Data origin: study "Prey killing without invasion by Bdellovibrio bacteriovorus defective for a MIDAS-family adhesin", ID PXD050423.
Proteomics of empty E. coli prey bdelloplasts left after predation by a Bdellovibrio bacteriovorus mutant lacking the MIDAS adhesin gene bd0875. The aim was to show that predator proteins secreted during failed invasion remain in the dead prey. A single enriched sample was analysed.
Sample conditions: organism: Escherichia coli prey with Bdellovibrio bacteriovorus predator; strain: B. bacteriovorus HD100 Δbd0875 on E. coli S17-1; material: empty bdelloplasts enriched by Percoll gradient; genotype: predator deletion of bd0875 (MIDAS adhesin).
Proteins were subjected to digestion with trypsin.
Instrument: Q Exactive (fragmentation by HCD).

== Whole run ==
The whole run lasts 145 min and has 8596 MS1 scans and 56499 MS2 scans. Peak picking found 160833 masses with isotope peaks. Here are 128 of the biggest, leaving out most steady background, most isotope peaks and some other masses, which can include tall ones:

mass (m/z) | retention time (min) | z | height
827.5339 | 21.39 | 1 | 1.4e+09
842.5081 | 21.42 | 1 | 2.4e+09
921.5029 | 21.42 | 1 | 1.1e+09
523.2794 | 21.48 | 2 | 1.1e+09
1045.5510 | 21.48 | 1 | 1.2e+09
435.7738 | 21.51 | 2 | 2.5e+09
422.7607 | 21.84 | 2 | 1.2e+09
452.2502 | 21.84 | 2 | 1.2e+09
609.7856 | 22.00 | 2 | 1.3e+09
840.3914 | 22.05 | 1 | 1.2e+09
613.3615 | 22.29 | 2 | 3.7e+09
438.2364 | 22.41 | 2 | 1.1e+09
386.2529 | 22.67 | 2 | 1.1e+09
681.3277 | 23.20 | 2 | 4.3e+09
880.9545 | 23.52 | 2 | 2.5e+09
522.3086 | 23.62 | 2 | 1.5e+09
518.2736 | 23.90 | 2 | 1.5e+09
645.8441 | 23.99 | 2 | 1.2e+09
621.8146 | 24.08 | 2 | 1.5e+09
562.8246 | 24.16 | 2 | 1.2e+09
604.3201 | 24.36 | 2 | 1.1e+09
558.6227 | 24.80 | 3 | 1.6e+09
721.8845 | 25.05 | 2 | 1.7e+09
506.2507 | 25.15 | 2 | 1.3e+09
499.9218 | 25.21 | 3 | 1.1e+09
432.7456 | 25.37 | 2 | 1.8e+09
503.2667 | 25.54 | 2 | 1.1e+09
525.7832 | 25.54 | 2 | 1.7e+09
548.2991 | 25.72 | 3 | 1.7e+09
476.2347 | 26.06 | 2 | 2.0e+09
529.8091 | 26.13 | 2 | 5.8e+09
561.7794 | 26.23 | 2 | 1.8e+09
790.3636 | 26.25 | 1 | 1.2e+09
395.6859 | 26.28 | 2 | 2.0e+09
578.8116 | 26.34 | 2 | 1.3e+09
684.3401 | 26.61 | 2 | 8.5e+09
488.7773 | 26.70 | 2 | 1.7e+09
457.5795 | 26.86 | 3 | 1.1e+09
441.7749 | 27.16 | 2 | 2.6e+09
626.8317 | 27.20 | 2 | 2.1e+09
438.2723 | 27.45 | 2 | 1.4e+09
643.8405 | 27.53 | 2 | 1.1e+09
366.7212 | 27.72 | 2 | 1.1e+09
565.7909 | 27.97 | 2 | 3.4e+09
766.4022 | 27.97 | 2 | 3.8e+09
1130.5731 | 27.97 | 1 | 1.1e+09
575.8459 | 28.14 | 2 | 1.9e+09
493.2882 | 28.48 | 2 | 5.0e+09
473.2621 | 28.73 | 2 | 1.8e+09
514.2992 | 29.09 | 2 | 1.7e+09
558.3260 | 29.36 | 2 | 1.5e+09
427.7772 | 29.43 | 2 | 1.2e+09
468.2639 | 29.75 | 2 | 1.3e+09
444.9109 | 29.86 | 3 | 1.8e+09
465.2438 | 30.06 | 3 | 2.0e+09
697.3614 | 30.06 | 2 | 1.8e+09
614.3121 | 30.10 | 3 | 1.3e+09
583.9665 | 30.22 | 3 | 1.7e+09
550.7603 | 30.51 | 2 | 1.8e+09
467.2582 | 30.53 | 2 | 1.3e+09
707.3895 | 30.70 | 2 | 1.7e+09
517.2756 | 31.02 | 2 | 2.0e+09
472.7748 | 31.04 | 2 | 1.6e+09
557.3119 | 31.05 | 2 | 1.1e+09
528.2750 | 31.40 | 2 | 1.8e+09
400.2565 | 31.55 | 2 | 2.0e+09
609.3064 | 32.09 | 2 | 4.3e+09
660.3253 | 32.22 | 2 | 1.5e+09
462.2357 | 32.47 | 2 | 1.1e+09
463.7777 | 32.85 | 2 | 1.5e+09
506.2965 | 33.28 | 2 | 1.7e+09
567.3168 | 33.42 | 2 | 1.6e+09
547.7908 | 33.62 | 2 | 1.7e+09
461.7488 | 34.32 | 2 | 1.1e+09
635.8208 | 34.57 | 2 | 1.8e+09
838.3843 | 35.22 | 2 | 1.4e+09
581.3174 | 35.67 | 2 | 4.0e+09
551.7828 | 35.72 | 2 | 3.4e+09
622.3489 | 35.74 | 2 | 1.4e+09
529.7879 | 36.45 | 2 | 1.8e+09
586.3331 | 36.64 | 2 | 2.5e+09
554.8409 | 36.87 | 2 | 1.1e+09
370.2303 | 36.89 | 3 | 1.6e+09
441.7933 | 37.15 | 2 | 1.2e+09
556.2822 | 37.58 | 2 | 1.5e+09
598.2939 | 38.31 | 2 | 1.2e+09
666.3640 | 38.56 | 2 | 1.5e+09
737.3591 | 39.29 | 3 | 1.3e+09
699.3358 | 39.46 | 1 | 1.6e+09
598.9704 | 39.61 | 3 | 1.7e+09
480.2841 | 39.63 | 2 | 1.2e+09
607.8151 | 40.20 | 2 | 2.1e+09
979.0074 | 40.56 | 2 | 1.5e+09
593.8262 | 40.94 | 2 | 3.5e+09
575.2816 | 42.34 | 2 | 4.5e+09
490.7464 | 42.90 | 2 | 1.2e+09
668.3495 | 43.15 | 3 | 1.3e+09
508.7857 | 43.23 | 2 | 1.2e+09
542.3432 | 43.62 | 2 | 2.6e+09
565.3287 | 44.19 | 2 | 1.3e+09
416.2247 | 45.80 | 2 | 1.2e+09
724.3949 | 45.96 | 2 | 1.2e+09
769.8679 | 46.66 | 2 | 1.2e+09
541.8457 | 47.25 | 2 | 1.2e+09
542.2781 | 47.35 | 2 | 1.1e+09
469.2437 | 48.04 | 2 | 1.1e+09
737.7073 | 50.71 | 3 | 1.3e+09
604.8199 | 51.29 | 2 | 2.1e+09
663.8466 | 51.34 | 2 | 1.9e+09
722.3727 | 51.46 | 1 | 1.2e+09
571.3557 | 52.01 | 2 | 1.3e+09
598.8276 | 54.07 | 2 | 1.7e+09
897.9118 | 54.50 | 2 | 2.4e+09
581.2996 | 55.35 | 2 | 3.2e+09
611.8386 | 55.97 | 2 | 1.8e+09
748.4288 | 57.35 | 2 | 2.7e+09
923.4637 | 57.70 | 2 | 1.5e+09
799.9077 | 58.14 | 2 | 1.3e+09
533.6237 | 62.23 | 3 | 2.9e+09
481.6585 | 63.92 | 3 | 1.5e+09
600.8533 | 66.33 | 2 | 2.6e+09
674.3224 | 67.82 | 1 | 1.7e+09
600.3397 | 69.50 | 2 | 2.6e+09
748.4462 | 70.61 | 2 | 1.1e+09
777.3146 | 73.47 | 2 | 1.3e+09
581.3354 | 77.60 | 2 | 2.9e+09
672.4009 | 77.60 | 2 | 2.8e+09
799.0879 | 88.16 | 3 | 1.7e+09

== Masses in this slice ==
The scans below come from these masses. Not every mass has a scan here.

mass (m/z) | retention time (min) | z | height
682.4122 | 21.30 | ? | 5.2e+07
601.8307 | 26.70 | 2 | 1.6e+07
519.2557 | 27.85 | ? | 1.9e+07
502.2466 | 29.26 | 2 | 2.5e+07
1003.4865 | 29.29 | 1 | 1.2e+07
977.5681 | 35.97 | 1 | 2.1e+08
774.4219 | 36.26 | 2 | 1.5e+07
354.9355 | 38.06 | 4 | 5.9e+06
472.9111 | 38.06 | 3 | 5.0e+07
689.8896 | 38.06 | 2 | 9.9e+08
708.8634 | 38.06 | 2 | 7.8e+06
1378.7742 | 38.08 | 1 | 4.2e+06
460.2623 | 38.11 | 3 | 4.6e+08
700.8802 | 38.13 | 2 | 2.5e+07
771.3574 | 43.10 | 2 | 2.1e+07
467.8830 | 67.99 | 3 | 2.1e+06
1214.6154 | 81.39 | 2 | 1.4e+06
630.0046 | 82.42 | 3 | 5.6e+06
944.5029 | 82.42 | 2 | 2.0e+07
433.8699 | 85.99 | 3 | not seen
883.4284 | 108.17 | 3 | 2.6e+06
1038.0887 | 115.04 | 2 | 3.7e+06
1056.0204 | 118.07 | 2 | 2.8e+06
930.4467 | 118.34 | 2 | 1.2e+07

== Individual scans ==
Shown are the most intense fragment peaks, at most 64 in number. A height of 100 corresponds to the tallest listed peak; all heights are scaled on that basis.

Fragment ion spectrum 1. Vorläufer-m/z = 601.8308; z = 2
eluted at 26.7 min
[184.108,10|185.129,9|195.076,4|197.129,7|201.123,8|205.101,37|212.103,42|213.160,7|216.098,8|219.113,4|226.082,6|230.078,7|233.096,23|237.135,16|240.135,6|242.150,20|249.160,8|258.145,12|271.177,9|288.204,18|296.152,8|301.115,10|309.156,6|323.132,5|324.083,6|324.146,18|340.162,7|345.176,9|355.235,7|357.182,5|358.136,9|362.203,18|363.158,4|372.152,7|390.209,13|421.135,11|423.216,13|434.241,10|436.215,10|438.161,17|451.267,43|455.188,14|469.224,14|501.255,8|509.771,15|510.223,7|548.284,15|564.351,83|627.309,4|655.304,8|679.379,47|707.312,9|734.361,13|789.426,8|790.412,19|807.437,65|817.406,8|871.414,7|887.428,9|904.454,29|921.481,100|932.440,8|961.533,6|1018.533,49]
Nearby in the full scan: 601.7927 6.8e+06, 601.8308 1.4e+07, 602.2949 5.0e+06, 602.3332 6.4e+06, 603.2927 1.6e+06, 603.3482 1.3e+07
Likeliest peptide: LAPNQDIYLR
Confidence: 99%
Annotated peaks:
[184.108,10 int PN-CO|185.129,9 b2|195.076,4 ?|197.129,7 ?|201.123,8 ?|205.101,37 ?|212.103,42 int PN|213.160,7 ?|216.098,8 ?|219.113,4 ?|226.082,6 ?|230.078,7 ?|233.096,23 ?|237.135,16 ?|240.135,6 ?|242.150,20 ?|249.160,8 ?|258.145,12 ?|271.177,9 y2-NH3|288.204,18 y2|296.152,8 ?|301.115,10 ?|309.156,6 ?|323.132,5 ?|324.083,6 ?|324.146,18 ?|340.162,7 int PNQ|345.176,9 ?|355.235,7 ?|357.182,5 ?|358.136,9 int NQD|362.203,18 ?|363.158,4 ?|372.152,7 ?|390.209,13 ?|421.135,11 ?|423.216,13 ?|434.241,10 y3-NH3|436.215,10 ?|438.161,17 ?|451.267,43 y3|455.188,14 int PNQD|469.224,14 ?|501.255,8 y8-NH3²⁺|509.771,15 y8²⁺|510.223,7 ?|548.284,15 ?|564.351,83 y4|627.309,4 ?|655.304,8 ?|679.379,47 y5|707.312,9 ?|734.361,13 ?|789.426,8 y6-H2O|790.412,19 y6-NH3|807.437,65 y6|817.406,8 ?|871.414,7 ?|887.428,9 ?|904.454,29 y7-NH3|921.481,100 y7|932.440,8 ?|961.533,6 ?|1018.533,49 y8]

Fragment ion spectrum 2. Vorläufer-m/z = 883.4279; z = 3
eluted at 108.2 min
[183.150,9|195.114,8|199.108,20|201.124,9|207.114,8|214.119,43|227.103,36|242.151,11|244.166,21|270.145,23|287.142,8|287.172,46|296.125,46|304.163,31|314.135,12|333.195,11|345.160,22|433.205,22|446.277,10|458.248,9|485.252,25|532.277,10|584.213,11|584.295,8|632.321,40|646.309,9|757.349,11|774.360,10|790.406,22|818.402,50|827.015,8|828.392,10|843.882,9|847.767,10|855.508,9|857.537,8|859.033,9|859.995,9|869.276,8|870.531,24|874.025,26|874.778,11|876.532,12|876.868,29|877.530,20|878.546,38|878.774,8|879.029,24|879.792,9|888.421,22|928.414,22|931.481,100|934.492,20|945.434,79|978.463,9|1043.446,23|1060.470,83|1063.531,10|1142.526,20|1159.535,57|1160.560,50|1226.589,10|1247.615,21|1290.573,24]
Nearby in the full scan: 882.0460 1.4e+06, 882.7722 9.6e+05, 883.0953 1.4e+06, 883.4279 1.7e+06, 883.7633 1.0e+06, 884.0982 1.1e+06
Likeliest peptide: SFIHFWLPESLMVDGNQNVEER via the M+1 peak
Confidence: 99%
Annotated peaks:
[183.150,9 ?|195.114,8 ?|199.108,20 int PE-CO|201.124,9 int SL|207.114,8 a2|214.119,43 int NV|227.103,36 int PE|242.151,11 ?|244.166,21 ?|270.145,23 ?|287.142,8 ?|287.172,46 ?|296.125,46 int PES-H2O|304.163,31 y2|314.135,12 int PES|333.195,11 ?|345.160,22 ?|433.205,22 y3|446.277,10 ?|458.248,9 ?|485.252,25 b4|532.277,10 y4|584.213,11 ?|584.295,8 int IHFW|632.321,40 b5|646.309,9 y5|757.349,11 y6-NH3|774.360,10 ?|790.406,22 a6|818.402,50 b6|827.015,8 ?|828.392,10 ?|843.882,9 ?|847.767,10 ?|855.508,9 ?|857.537,8 ?|859.033,9 ?|859.995,9 ?|869.276,8 ?|870.531,24 ?|874.025,26 ?|874.778,11 ?|876.532,12 ?|876.868,29 ?|877.530,20 ?|878.546,38 ?|878.774,8 ?|879.029,24 ?|879.792,9 ?|888.421,22 y7|928.414,22 y8-NH3|931.481,100 b7|934.492,20 ?|945.434,79 y8|978.463,9 ?|1043.446,23 y9-NH3|1060.470,83 y9|1063.531,10 ?|1142.526,20 y10-NH3|1159.535,57 y10|1160.560,50 ?|1226.589,10 b10-H2O|1247.615,21 ?|1290.573,24 y11]

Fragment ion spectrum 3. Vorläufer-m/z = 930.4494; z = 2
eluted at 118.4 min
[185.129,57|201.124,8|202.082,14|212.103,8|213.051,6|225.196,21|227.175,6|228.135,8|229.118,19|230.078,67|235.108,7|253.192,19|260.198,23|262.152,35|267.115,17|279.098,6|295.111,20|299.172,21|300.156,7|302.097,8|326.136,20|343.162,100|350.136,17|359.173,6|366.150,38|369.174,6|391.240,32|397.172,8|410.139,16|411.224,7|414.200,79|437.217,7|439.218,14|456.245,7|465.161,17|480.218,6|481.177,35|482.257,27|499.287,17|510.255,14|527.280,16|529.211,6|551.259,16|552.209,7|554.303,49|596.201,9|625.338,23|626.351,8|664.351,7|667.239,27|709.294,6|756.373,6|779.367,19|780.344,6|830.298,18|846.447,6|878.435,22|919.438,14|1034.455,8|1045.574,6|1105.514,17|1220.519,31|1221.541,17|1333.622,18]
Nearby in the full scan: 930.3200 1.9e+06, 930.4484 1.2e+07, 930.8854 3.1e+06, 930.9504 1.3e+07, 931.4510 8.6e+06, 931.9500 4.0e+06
Likeliest peptide: AINDLLDADYMAYMLK
Confidence: 99%
Annotated peaks:
[185.129,57 b2|201.124,8 ?|202.082,14 ?|212.103,8 ?|213.051,6 ?|225.196,21 ?|227.175,6 ?|228.135,8 ?|229.118,19 ?|230.078,67 ?|235.108,7 ?|253.192,19 ?|260.198,23 y2|262.152,35 ?|267.115,17 ?|279.098,6 ?|295.111,20 ?|299.172,21 b3|300.156,7 int LDA|302.097,8 int DAD|326.136,20 ?|343.162,100 int IND|350.136,17 int ADY|359.173,6 ?|366.150,38 int YMA|369.174,6 ?|391.240,32 y3|397.172,8 b4-NH3|410.139,16 int DYM|411.224,7 ?|414.200,79 b4|437.217,7 ?|439.218,14 ?|456.245,7 int INDL|465.161,17 int DADY|480.218,6 ?|481.177,35 int ADYM|482.257,27 ?|499.287,17 a5|510.255,14 b5-NH3|527.280,16 b5|529.211,6 int YMAY|551.259,16 ?|552.209,7 ?|554.303,49 y4|596.201,9 ?|625.338,23 y5|626.351,8 ?|664.351,7 ?|667.239,27 ?|709.294,6 ?|756.373,6 y6|779.367,19 ?|780.344,6 ?|830.298,18 ?|846.447,6 ?|878.435,22 ?|919.438,14 y7|1034.455,8 y8|1045.574,6 ?|1105.514,17 y9|1220.519,31 y10|1221.541,17 ?|1333.622,18 y11]

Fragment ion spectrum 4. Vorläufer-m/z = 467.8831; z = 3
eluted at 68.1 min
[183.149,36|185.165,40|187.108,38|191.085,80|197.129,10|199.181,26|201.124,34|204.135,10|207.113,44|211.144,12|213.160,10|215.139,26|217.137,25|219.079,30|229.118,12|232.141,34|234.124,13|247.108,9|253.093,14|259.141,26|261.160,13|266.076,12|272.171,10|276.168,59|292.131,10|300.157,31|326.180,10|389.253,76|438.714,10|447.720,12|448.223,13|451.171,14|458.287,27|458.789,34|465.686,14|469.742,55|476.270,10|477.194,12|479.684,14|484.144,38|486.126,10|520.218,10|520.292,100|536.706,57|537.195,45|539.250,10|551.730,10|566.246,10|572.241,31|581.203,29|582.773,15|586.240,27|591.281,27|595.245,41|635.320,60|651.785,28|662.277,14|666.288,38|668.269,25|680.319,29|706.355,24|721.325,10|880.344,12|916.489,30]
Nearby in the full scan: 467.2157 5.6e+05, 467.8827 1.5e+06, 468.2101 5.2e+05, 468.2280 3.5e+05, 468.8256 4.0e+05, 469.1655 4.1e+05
Likeliest peptide: none found

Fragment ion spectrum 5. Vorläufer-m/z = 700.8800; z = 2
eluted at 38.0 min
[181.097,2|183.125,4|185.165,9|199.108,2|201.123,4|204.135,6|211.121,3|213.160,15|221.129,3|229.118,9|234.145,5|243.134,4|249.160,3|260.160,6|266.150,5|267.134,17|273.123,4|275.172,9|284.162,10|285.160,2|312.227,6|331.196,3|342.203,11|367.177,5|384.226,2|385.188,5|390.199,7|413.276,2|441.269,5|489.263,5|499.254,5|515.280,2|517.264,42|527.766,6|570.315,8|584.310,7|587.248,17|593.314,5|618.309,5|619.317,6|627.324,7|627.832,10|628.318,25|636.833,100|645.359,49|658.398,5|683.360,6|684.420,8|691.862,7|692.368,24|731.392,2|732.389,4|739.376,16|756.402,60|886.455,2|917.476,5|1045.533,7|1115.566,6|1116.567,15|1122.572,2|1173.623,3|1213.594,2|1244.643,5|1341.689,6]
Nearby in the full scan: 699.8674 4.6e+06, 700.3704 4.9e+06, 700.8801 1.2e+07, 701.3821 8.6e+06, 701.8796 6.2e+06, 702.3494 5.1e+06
Likeliest peptide: unidentified

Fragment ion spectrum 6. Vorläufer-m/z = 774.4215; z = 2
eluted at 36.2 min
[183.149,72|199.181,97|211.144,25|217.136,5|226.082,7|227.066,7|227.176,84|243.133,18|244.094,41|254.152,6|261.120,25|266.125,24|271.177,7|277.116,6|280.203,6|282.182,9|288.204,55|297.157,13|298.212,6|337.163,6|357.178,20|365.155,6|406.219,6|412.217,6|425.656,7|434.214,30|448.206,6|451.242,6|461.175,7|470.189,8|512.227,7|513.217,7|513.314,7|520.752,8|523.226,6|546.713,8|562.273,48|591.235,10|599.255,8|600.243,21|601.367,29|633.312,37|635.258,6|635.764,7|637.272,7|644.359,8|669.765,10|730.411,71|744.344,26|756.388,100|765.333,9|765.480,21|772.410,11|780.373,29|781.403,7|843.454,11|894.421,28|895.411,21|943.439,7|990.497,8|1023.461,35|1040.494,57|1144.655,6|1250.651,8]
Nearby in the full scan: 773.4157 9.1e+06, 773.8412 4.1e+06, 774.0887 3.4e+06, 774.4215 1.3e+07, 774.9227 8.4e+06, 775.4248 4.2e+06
Likeliest peptide: LIAPLPAQHQAFNQ
Confidence: 75%
Annotated peaks:
[183.149,72 ?|199.181,97 a2|211.144,25 ?|217.136,5 ?|226.082,7 ?|227.066,7 ?|227.176,84 b2|243.133,18 ?|244.094,41 y2-NH3|254.152,6 ?|261.120,25 y2|266.125,24 ?|271.177,7 ?|277.116,6 ?|280.203,6 b3-H2O|282.182,9 int IAP|288.204,55 ?|297.157,13 int PAQ|298.212,6 b3|337.163,6 int AQH|357.178,20 ?|365.155,6 ?|406.219,6 ?|412.217,6 ?|425.656,7 ?|434.214,30 int PAQH|448.206,6 ?|451.242,6 ?|461.175,7 ?|470.189,8 ?|512.227,7 ?|513.217,7 ?|513.314,7 ?|520.752,8 y9²⁺|523.226,6 ?|546.713,8 ?|562.273,48 int PAQHQ|591.235,10 ?|599.255,8 ?|600.243,21 ?|601.367,29 ?|633.312,37 int PAQHQA|635.258,6 ?|635.764,7 ?|637.272,7 ?|644.359,8 b12²⁺|669.765,10 ?|730.411,71 ?|744.344,26 y6|756.388,100 ?|765.333,9 ?|765.480,21 ?|772.410,11 ?|780.373,29 ?|781.403,7 ?|843.454,11 ?|894.421,28 ?|895.411,21 ?|943.439,7 y8|990.497,8 ?|1023.461,35 y9-NH3|1040.494,57 y9|1144.655,6 ?|1250.651,8 ?]

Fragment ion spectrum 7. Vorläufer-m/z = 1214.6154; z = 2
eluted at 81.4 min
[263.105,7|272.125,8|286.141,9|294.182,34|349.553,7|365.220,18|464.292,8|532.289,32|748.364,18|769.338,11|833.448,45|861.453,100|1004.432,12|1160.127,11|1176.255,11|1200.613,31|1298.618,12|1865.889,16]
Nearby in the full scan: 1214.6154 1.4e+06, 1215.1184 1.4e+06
Likeliest peptide: RFLDESLPLENGSYQDVVAFK via the M+1 peak
Confidence: 70%
Other possibilities: RFLDESLPLEN[Deamidated]GSYQDVVAFK (prob. 20%)
A deamidated peptide is hard to tell from a heavier isotope of the unmodified one.
Annotated peaks (best match):
[263.105,7 ?|272.125,8 ?|286.141,9 ?|294.182,34 y2|349.553,7 ?|365.220,18 y3|464.292,8 y4|532.289,32 b4|748.364,18 b6|769.338,11 ?|833.448,45 a7|861.453,100 b7|1004.432,12 ?|1160.127,11 ?|1176.255,11 ?|1200.613,31 ?|1298.618,12 ?|1865.889,16 ?]

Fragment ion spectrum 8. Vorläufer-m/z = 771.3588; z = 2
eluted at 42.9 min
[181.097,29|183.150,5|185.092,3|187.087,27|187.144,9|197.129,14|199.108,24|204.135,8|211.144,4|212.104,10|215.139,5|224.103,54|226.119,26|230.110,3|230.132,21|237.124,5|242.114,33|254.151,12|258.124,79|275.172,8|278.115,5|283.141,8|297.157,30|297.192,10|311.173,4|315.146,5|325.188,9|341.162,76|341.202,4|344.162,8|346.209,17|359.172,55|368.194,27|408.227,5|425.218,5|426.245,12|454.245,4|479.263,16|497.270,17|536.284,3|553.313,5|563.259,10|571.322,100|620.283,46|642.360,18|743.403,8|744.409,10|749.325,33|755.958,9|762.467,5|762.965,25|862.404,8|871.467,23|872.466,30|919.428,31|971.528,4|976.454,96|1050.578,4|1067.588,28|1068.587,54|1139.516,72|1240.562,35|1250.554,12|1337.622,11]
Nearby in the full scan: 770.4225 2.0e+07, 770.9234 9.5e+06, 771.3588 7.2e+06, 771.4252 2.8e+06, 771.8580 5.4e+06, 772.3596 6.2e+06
Likeliest peptide: GFPTYGGLEGGAMER
Confidence: 99%
Annotated peaks:
[181.097,29 ?|183.150,5 ?|185.092,3 ?|187.087,27 b2-H2O|187.144,9 ?|197.129,14 ?|199.108,24 ?|204.135,8 ?|211.144,4 ?|212.104,10 ?|215.139,5 ?|224.103,54 ?|226.119,26 ?|230.110,3 ?|230.132,21 ?|237.124,5 ?|242.114,33 ?|254.151,12 ?|258.124,79 ?|275.172,8 ?|278.115,5 int YGG|283.141,8 ?|297.157,30 ?|297.192,10 ?|311.173,4 ?|315.146,5 ?|325.188,9 ?|341.162,76 ?|341.202,4 ?|344.162,8 ?|346.209,17 ?|359.172,55 ?|368.194,27 ?|408.227,5 ?|425.218,5 ?|426.245,12 ?|454.245,4 ?|479.263,16 ?|497.270,17 ?|536.284,3 ?|553.313,5 ?|563.259,10 y5|571.322,100 ?|620.283,46 y6|642.360,18 ?|743.403,8 ?|744.409,10 ?|749.325,33 y7|755.958,9 ?|762.467,5 ?|762.965,25 ?|862.404,8 y8|871.467,23 ?|872.466,30 ?|919.428,31 y9|971.528,4 ?|976.454,96 y10|1050.578,4 ?|1067.588,28 ?|1068.587,54 ?|1139.516,72 y11|1240.562,35 y12|1250.554,12 ?|1337.622,11 y13]

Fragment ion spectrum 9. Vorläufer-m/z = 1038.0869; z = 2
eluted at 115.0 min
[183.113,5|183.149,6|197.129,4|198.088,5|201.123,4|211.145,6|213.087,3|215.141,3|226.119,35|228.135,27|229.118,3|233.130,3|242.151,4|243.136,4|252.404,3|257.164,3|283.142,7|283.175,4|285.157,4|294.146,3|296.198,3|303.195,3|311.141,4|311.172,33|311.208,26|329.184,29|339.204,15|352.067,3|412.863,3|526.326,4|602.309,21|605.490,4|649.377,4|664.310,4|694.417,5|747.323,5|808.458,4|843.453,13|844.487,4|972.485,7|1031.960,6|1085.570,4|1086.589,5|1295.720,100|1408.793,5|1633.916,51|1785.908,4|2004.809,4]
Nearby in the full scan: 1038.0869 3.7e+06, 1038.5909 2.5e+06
Likeliest peptide: LNTLPGAIPLLEQLPIGC[Carbamidomethyl]R
Confidence: 99%
Annotated peaks:
[183.113,5 ?|183.149,6 int LP-CO|197.129,4 int TL-H2O|198.088,5 ?|201.123,4 ?|211.145,6 int LP|213.087,3 ?|215.141,3 int TL|226.119,35 int PGA|228.135,27 b2|229.118,3 ?|233.130,3 ?|242.151,4 int QL|243.136,4 int LE|252.404,3 ?|257.164,3 ?|283.142,7 ?|283.175,4 ?|285.157,4 ?|294.146,3 ?|296.198,3 ?|303.195,3 ?|311.141,4 ?|311.172,33 b3-H2O|311.208,26 ?|329.184,29 b3|339.204,15 int QLP|352.067,3 ?|412.863,3 ?|526.326,4 ?|602.309,21 y5|605.490,4 ?|649.377,4 ?|664.310,4 ?|694.417,5 int PLLEQL|747.323,5 ?|808.458,4 y15-H2O²⁺|843.453,13 y7|844.487,4 ?|972.485,7 ?|1031.960,6 ?|1085.570,4 y9|1086.589,5 ?|1295.720,100 y11|1408.793,5 y12|1633.916,51 y15|1785.908,4 ?|2004.809,4 ?]

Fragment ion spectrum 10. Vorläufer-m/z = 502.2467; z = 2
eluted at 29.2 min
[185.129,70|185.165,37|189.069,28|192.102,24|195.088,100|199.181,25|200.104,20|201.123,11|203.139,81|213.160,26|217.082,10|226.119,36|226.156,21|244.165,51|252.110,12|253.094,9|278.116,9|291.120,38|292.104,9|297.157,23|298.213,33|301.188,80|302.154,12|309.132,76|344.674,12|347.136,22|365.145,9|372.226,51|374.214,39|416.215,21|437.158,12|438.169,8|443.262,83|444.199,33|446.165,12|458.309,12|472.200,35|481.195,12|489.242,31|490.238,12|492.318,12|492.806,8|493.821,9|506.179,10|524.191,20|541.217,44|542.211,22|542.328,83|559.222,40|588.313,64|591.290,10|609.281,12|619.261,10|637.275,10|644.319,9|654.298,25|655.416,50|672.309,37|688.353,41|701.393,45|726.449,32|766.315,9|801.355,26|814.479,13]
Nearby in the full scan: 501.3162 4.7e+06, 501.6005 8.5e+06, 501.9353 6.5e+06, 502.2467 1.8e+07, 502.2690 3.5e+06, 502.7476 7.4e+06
Likeliest peptide: GHNYSLEAL
Confidence: 99%
Annotated peaks:
[185.129,70 y2-H2O|185.165,37 ?|189.069,28 ?|192.102,24 ?|195.088,100 b2|199.181,25 ?|200.104,20 ?|201.123,11 ?|203.139,81 y2|213.160,26 ?|217.082,10 ?|226.119,36 ?|226.156,21 ?|244.165,51 ?|252.110,12 ?|253.094,9 ?|278.116,9 ?|291.120,38 b3-H2O|292.104,9 b3-NH3|297.157,23 ?|298.213,33 ?|301.188,80 ?|302.154,12 ?|309.132,76 b3|344.674,12 ?|347.136,22 int NYS-H2O|365.145,9 int NYS|372.226,51 ?|374.214,39 ?|416.215,21 ?|437.158,12 ?|438.169,8 ?|443.262,83 ?|444.199,33 a4|446.165,12 ?|458.309,12 ?|472.200,35 b4|481.195,12 ?|489.242,31 ?|490.238,12 ?|492.318,12 ?|492.806,8 ?|493.821,9 ?|506.179,10 ?|524.191,20 ?|541.217,44 b5-H2O|542.211,22 ?|542.328,83 ?|559.222,40 b5|588.313,64 ?|591.290,10 ?|609.281,12 ?|619.261,10 ?|637.275,10 ?|644.319,9 a6|654.298,25 b6-H2O|655.416,50 ?|672.309,37 b6|688.353,41 ?|701.393,45 ?|726.449,32 ?|766.315,9 ?|801.355,26 b7|814.479,13 ?]

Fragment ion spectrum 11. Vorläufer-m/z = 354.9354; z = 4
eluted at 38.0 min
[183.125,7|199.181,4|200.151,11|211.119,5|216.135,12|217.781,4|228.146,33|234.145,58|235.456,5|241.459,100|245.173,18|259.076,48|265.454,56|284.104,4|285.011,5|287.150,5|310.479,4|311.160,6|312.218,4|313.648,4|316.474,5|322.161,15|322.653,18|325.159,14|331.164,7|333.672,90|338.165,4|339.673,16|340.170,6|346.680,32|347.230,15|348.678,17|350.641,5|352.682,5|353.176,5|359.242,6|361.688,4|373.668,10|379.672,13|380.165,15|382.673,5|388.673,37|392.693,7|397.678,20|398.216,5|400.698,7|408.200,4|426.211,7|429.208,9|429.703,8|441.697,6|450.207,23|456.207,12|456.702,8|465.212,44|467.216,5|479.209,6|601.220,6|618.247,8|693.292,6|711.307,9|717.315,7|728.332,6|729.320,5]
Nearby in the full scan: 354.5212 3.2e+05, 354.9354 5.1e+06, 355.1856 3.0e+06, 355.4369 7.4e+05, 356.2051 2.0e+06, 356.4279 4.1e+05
Likeliest peptide: RAQSVVDYLISK with a calcium ion in place of two protons (+37.947 Da); the site is not settled
Confidence: 90%
Annotated peaks:
[183.125,7 ?|199.181,4 ?|200.151,11 a2|211.119,5 b2-NH3|216.135,12 y2-H2O|217.781,4 ?|228.146,33 b2|234.145,58 y2|235.456,5 ?|241.459,100 ?|245.173,18 ?|259.076,48 ?|265.454,56 ?|284.104,4 ?|285.011,5 ?|287.150,5 ?|310.479,4 ?|311.160,6 ?|312.218,4 ?|313.648,4 ?|316.474,5 ?|322.161,15 ?|322.653,18 ?|325.159,14 ?|331.164,7 ?|333.672,90 ?|338.165,4 ?|339.673,16 ?|340.170,6 ?|346.680,32 ?|347.230,15 y3|348.678,17 ?|350.641,5 ?|352.682,5 ?|353.176,5 ?|359.242,6 ?|361.688,4 ?|373.668,10 ?|379.672,13 y6-H2O²⁺|380.165,15 y6-NH3²⁺|382.673,5 ?|388.673,37 ?|392.693,7 ?|397.678,20 b7²⁺|398.216,5 ?|400.698,7 ?|408.200,4 ?|426.211,7 b4-NH3|429.208,9 y7-H2O²⁺|429.703,8 y7-NH3²⁺|441.697,6 ?|450.207,23 ?|456.207,12 ?|456.702,8 ?|465.212,44 ?|467.216,5 ?|479.209,6 b8²⁺|601.220,6 ?|618.247,8 ?|693.292,6 ?|711.307,9 ?|717.315,7 ?|728.332,6 ?|729.320,5 ?]

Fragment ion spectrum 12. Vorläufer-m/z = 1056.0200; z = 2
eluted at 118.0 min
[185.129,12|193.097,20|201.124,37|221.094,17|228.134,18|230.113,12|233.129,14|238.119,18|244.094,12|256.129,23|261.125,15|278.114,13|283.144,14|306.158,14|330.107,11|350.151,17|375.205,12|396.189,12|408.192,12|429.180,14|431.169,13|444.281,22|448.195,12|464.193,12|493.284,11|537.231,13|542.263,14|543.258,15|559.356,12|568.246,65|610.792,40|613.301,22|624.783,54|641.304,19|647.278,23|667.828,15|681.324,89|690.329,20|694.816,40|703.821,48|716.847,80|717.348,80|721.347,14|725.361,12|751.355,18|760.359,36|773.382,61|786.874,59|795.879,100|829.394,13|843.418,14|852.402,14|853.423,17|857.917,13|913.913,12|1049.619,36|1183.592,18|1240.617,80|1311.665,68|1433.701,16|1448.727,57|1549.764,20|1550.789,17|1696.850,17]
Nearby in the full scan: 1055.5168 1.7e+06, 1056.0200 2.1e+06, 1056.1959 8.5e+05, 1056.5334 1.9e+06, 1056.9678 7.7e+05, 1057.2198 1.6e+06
Likeliest peptide: unassigned

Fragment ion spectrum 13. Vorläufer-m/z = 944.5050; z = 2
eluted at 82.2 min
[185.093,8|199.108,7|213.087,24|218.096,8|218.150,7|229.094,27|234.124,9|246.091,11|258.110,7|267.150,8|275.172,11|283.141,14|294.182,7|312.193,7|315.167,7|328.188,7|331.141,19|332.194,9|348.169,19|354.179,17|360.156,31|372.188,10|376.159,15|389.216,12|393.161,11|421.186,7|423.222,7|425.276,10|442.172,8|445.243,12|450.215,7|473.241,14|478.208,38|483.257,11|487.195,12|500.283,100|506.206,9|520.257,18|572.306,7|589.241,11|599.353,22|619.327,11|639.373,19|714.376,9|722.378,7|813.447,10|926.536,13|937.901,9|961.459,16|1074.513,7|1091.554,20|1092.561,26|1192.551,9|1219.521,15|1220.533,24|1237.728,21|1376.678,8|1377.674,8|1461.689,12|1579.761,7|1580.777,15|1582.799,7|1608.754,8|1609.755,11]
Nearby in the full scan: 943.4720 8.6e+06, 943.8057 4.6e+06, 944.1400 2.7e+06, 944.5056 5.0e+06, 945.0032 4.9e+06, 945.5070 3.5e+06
Likeliest peptide: GGNFFQPTILVDVPANAK
Confidence: 99%
Annotated peaks:
[185.093,8 ?|199.108,7 ?|213.087,24 ?|218.096,8 ?|218.150,7 y2|229.094,27 b3|234.124,9 ?|246.091,11 ?|258.110,7 ?|267.150,8 ?|275.172,11 ?|283.141,14 int PAN|294.182,7 int PTI-H2O|312.193,7 int PTI|315.167,7 y3-NH3|328.188,7 int LVD|331.141,19 ?|332.194,9 y3|348.169,19 a4|354.179,17 int PANA|360.156,31 ?|372.188,10 ?|376.159,15 b4|389.216,12 ?|393.161,11 ?|421.186,7 ?|423.222,7 ?|425.276,10 int PTIL|442.172,8 ?|445.243,12 ?|450.215,7 ?|473.241,14 ?|478.208,38 ?|483.257,11 y5-NH3|487.195,12 ?|500.283,100 y5|506.206,9 b5-NH3|520.257,18 int FFQP|572.306,7 ?|589.241,11 ?|599.353,22 y6|619.327,11 ?|639.373,19 int PTILVD|714.376,9 y7|722.378,7 ?|813.447,10 y8|926.536,13 y9|937.901,9 ?|961.459,16 ?|1074.513,7 ?|1091.554,20 ?|1092.561,26 ?|1192.551,9 ?|1219.521,15 ?|1220.533,24 ?|1237.728,21 y12|1376.678,8 ?|1377.674,8 ?|1461.689,12 ?|1579.761,7 ?|1580.777,15 ?|1582.799,7 ?|1608.754,8 ?|1609.755,11 ?]

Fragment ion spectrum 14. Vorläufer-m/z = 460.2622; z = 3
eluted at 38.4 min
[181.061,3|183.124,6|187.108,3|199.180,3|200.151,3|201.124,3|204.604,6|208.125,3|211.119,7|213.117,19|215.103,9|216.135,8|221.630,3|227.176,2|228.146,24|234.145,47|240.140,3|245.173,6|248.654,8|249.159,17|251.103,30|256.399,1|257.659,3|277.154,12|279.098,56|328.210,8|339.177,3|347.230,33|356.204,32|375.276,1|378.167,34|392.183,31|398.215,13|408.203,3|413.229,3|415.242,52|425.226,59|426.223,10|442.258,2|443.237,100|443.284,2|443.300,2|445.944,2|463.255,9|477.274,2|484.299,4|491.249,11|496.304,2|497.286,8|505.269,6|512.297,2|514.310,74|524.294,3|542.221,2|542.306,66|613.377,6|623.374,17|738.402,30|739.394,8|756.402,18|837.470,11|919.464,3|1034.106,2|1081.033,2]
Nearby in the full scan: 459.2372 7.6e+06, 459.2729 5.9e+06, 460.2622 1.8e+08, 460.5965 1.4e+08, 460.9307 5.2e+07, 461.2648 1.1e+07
Relative to scan 11, this peptide measures about 37.95 Da lighter. The peaks in common include that scan's b2, y2 and y3.
Likeliest peptide: RAQSVVDYLISK
Confidence: 99%
Annotated peaks:
[181.061,3 ?|183.124,6 ?|187.108,3 int SV|199.180,3 int LI-CO|200.151,3 a2|201.124,3 int IS|204.604,6 ?|208.125,3 ?|211.119,7 b2-NH3|213.117,19 b4-H2O²⁺|215.103,9 int VD|216.135,8 y2-H2O|221.630,3 ?|227.176,2 int LI|228.146,24 b2|234.145,47 y2|240.140,3 ?|245.173,6 ?|248.654,8 ?|249.159,17 int YL-CO|251.103,30 int DY-CO|256.399,1 ?|257.659,3 ?|277.154,12 int YL|279.098,56 int DY|328.210,8 a3|339.177,3 b3-NH3|347.230,33 y3|356.204,32 b3|375.276,1 ?|378.167,34 int VDY|392.183,31 int DYL|398.215,13 ?|408.203,3 ?|413.229,3 ?|415.242,52 a4|425.226,59 b4-H2O|426.223,10 ?|442.258,2 ?|443.237,100 b4|443.284,2 y4-NH3|443.300,2 ?|445.944,2 ?|463.255,9 ?|477.274,2 int YLIS|484.299,4 ?|491.249,11 int VDYL|496.304,2 ?|497.286,8 ?|505.269,6 int DYLI|512.297,2 ?|514.310,74 a5|524.294,3 b5-H2O|542.221,2 ?|542.306,66 b5|613.377,6 ?|623.374,17 y5|738.402,30 y6|739.394,8 ?|756.402,18 b7|837.470,11 y7|919.464,3 b8|1034.106,2 ?|1081.033,2 ?]

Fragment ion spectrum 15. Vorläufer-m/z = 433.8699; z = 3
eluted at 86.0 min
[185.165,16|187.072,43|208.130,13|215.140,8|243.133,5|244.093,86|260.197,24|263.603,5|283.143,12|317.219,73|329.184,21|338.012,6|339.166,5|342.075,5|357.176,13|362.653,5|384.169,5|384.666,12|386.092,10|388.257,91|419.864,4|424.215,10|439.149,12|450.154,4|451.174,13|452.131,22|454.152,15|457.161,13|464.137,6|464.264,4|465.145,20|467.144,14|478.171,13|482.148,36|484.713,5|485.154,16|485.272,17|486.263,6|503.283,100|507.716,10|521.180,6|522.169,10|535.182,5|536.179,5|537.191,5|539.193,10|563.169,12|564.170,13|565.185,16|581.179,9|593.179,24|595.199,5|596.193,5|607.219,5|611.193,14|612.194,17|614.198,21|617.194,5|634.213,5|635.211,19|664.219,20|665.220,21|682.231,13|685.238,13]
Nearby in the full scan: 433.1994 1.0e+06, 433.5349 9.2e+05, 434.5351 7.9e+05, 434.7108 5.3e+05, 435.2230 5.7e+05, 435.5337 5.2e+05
Likeliest peptide: no reliable match

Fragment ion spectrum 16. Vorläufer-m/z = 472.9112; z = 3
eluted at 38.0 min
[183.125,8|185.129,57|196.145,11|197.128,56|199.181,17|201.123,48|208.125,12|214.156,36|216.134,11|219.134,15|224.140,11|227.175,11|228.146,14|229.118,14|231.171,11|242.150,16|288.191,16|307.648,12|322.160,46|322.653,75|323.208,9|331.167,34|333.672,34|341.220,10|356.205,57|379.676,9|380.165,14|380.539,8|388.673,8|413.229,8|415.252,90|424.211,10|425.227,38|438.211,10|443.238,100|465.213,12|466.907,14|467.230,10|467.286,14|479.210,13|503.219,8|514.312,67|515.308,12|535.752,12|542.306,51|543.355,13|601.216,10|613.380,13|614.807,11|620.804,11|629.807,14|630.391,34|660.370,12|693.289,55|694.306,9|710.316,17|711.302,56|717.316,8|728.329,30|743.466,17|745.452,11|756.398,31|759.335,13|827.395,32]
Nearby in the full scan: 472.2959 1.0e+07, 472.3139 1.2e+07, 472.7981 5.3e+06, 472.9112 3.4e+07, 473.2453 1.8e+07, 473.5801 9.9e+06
Likeliest peptide: no confident match

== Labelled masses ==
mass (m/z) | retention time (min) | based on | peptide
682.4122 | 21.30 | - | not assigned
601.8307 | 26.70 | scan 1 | LAPNQDIYLR
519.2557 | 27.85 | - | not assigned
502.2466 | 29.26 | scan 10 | GHNYSLEAL
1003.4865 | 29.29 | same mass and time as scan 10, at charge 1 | GHNYSLEAL
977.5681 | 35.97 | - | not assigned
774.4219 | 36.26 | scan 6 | LIAPLPAQHQAFNQ (uncertain)
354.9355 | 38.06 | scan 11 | RAQSVVDYLISK, carrying a calcium ion in place of two protons (+37.947 Da) at an undetermined site
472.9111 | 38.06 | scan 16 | not assigned
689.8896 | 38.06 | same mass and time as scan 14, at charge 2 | RAQSVVDYLISK
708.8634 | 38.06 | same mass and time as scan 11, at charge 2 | RAQSVVDYLISK plus a calcium ion in place of two protons (+37.947 Da), site not determined
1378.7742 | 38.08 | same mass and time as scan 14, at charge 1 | RAQSVVDYLISK
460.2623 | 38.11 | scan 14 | RAQSVVDYLISK
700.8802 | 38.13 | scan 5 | not assigned
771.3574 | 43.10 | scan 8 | GFPTYGGLEGGAMER
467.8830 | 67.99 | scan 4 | not assigned
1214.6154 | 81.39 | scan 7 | RFLDESLPLENGSYQDVVAFK via the M+1 peak (uncertain)
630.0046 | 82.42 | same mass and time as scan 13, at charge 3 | GGNFFQPTILVDVPANAK
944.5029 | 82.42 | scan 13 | GGNFFQPTILVDVPANAK
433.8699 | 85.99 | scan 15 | not assigned
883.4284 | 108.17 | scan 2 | SFIHFWLPESLMVDGNQNVEER via the M+1 peak
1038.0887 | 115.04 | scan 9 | LNTLPGAIPLLEQLPIGC[Carbamidomethyl]R
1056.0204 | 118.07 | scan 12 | not assigned
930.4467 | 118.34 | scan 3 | AINDLLDADYMAYMLK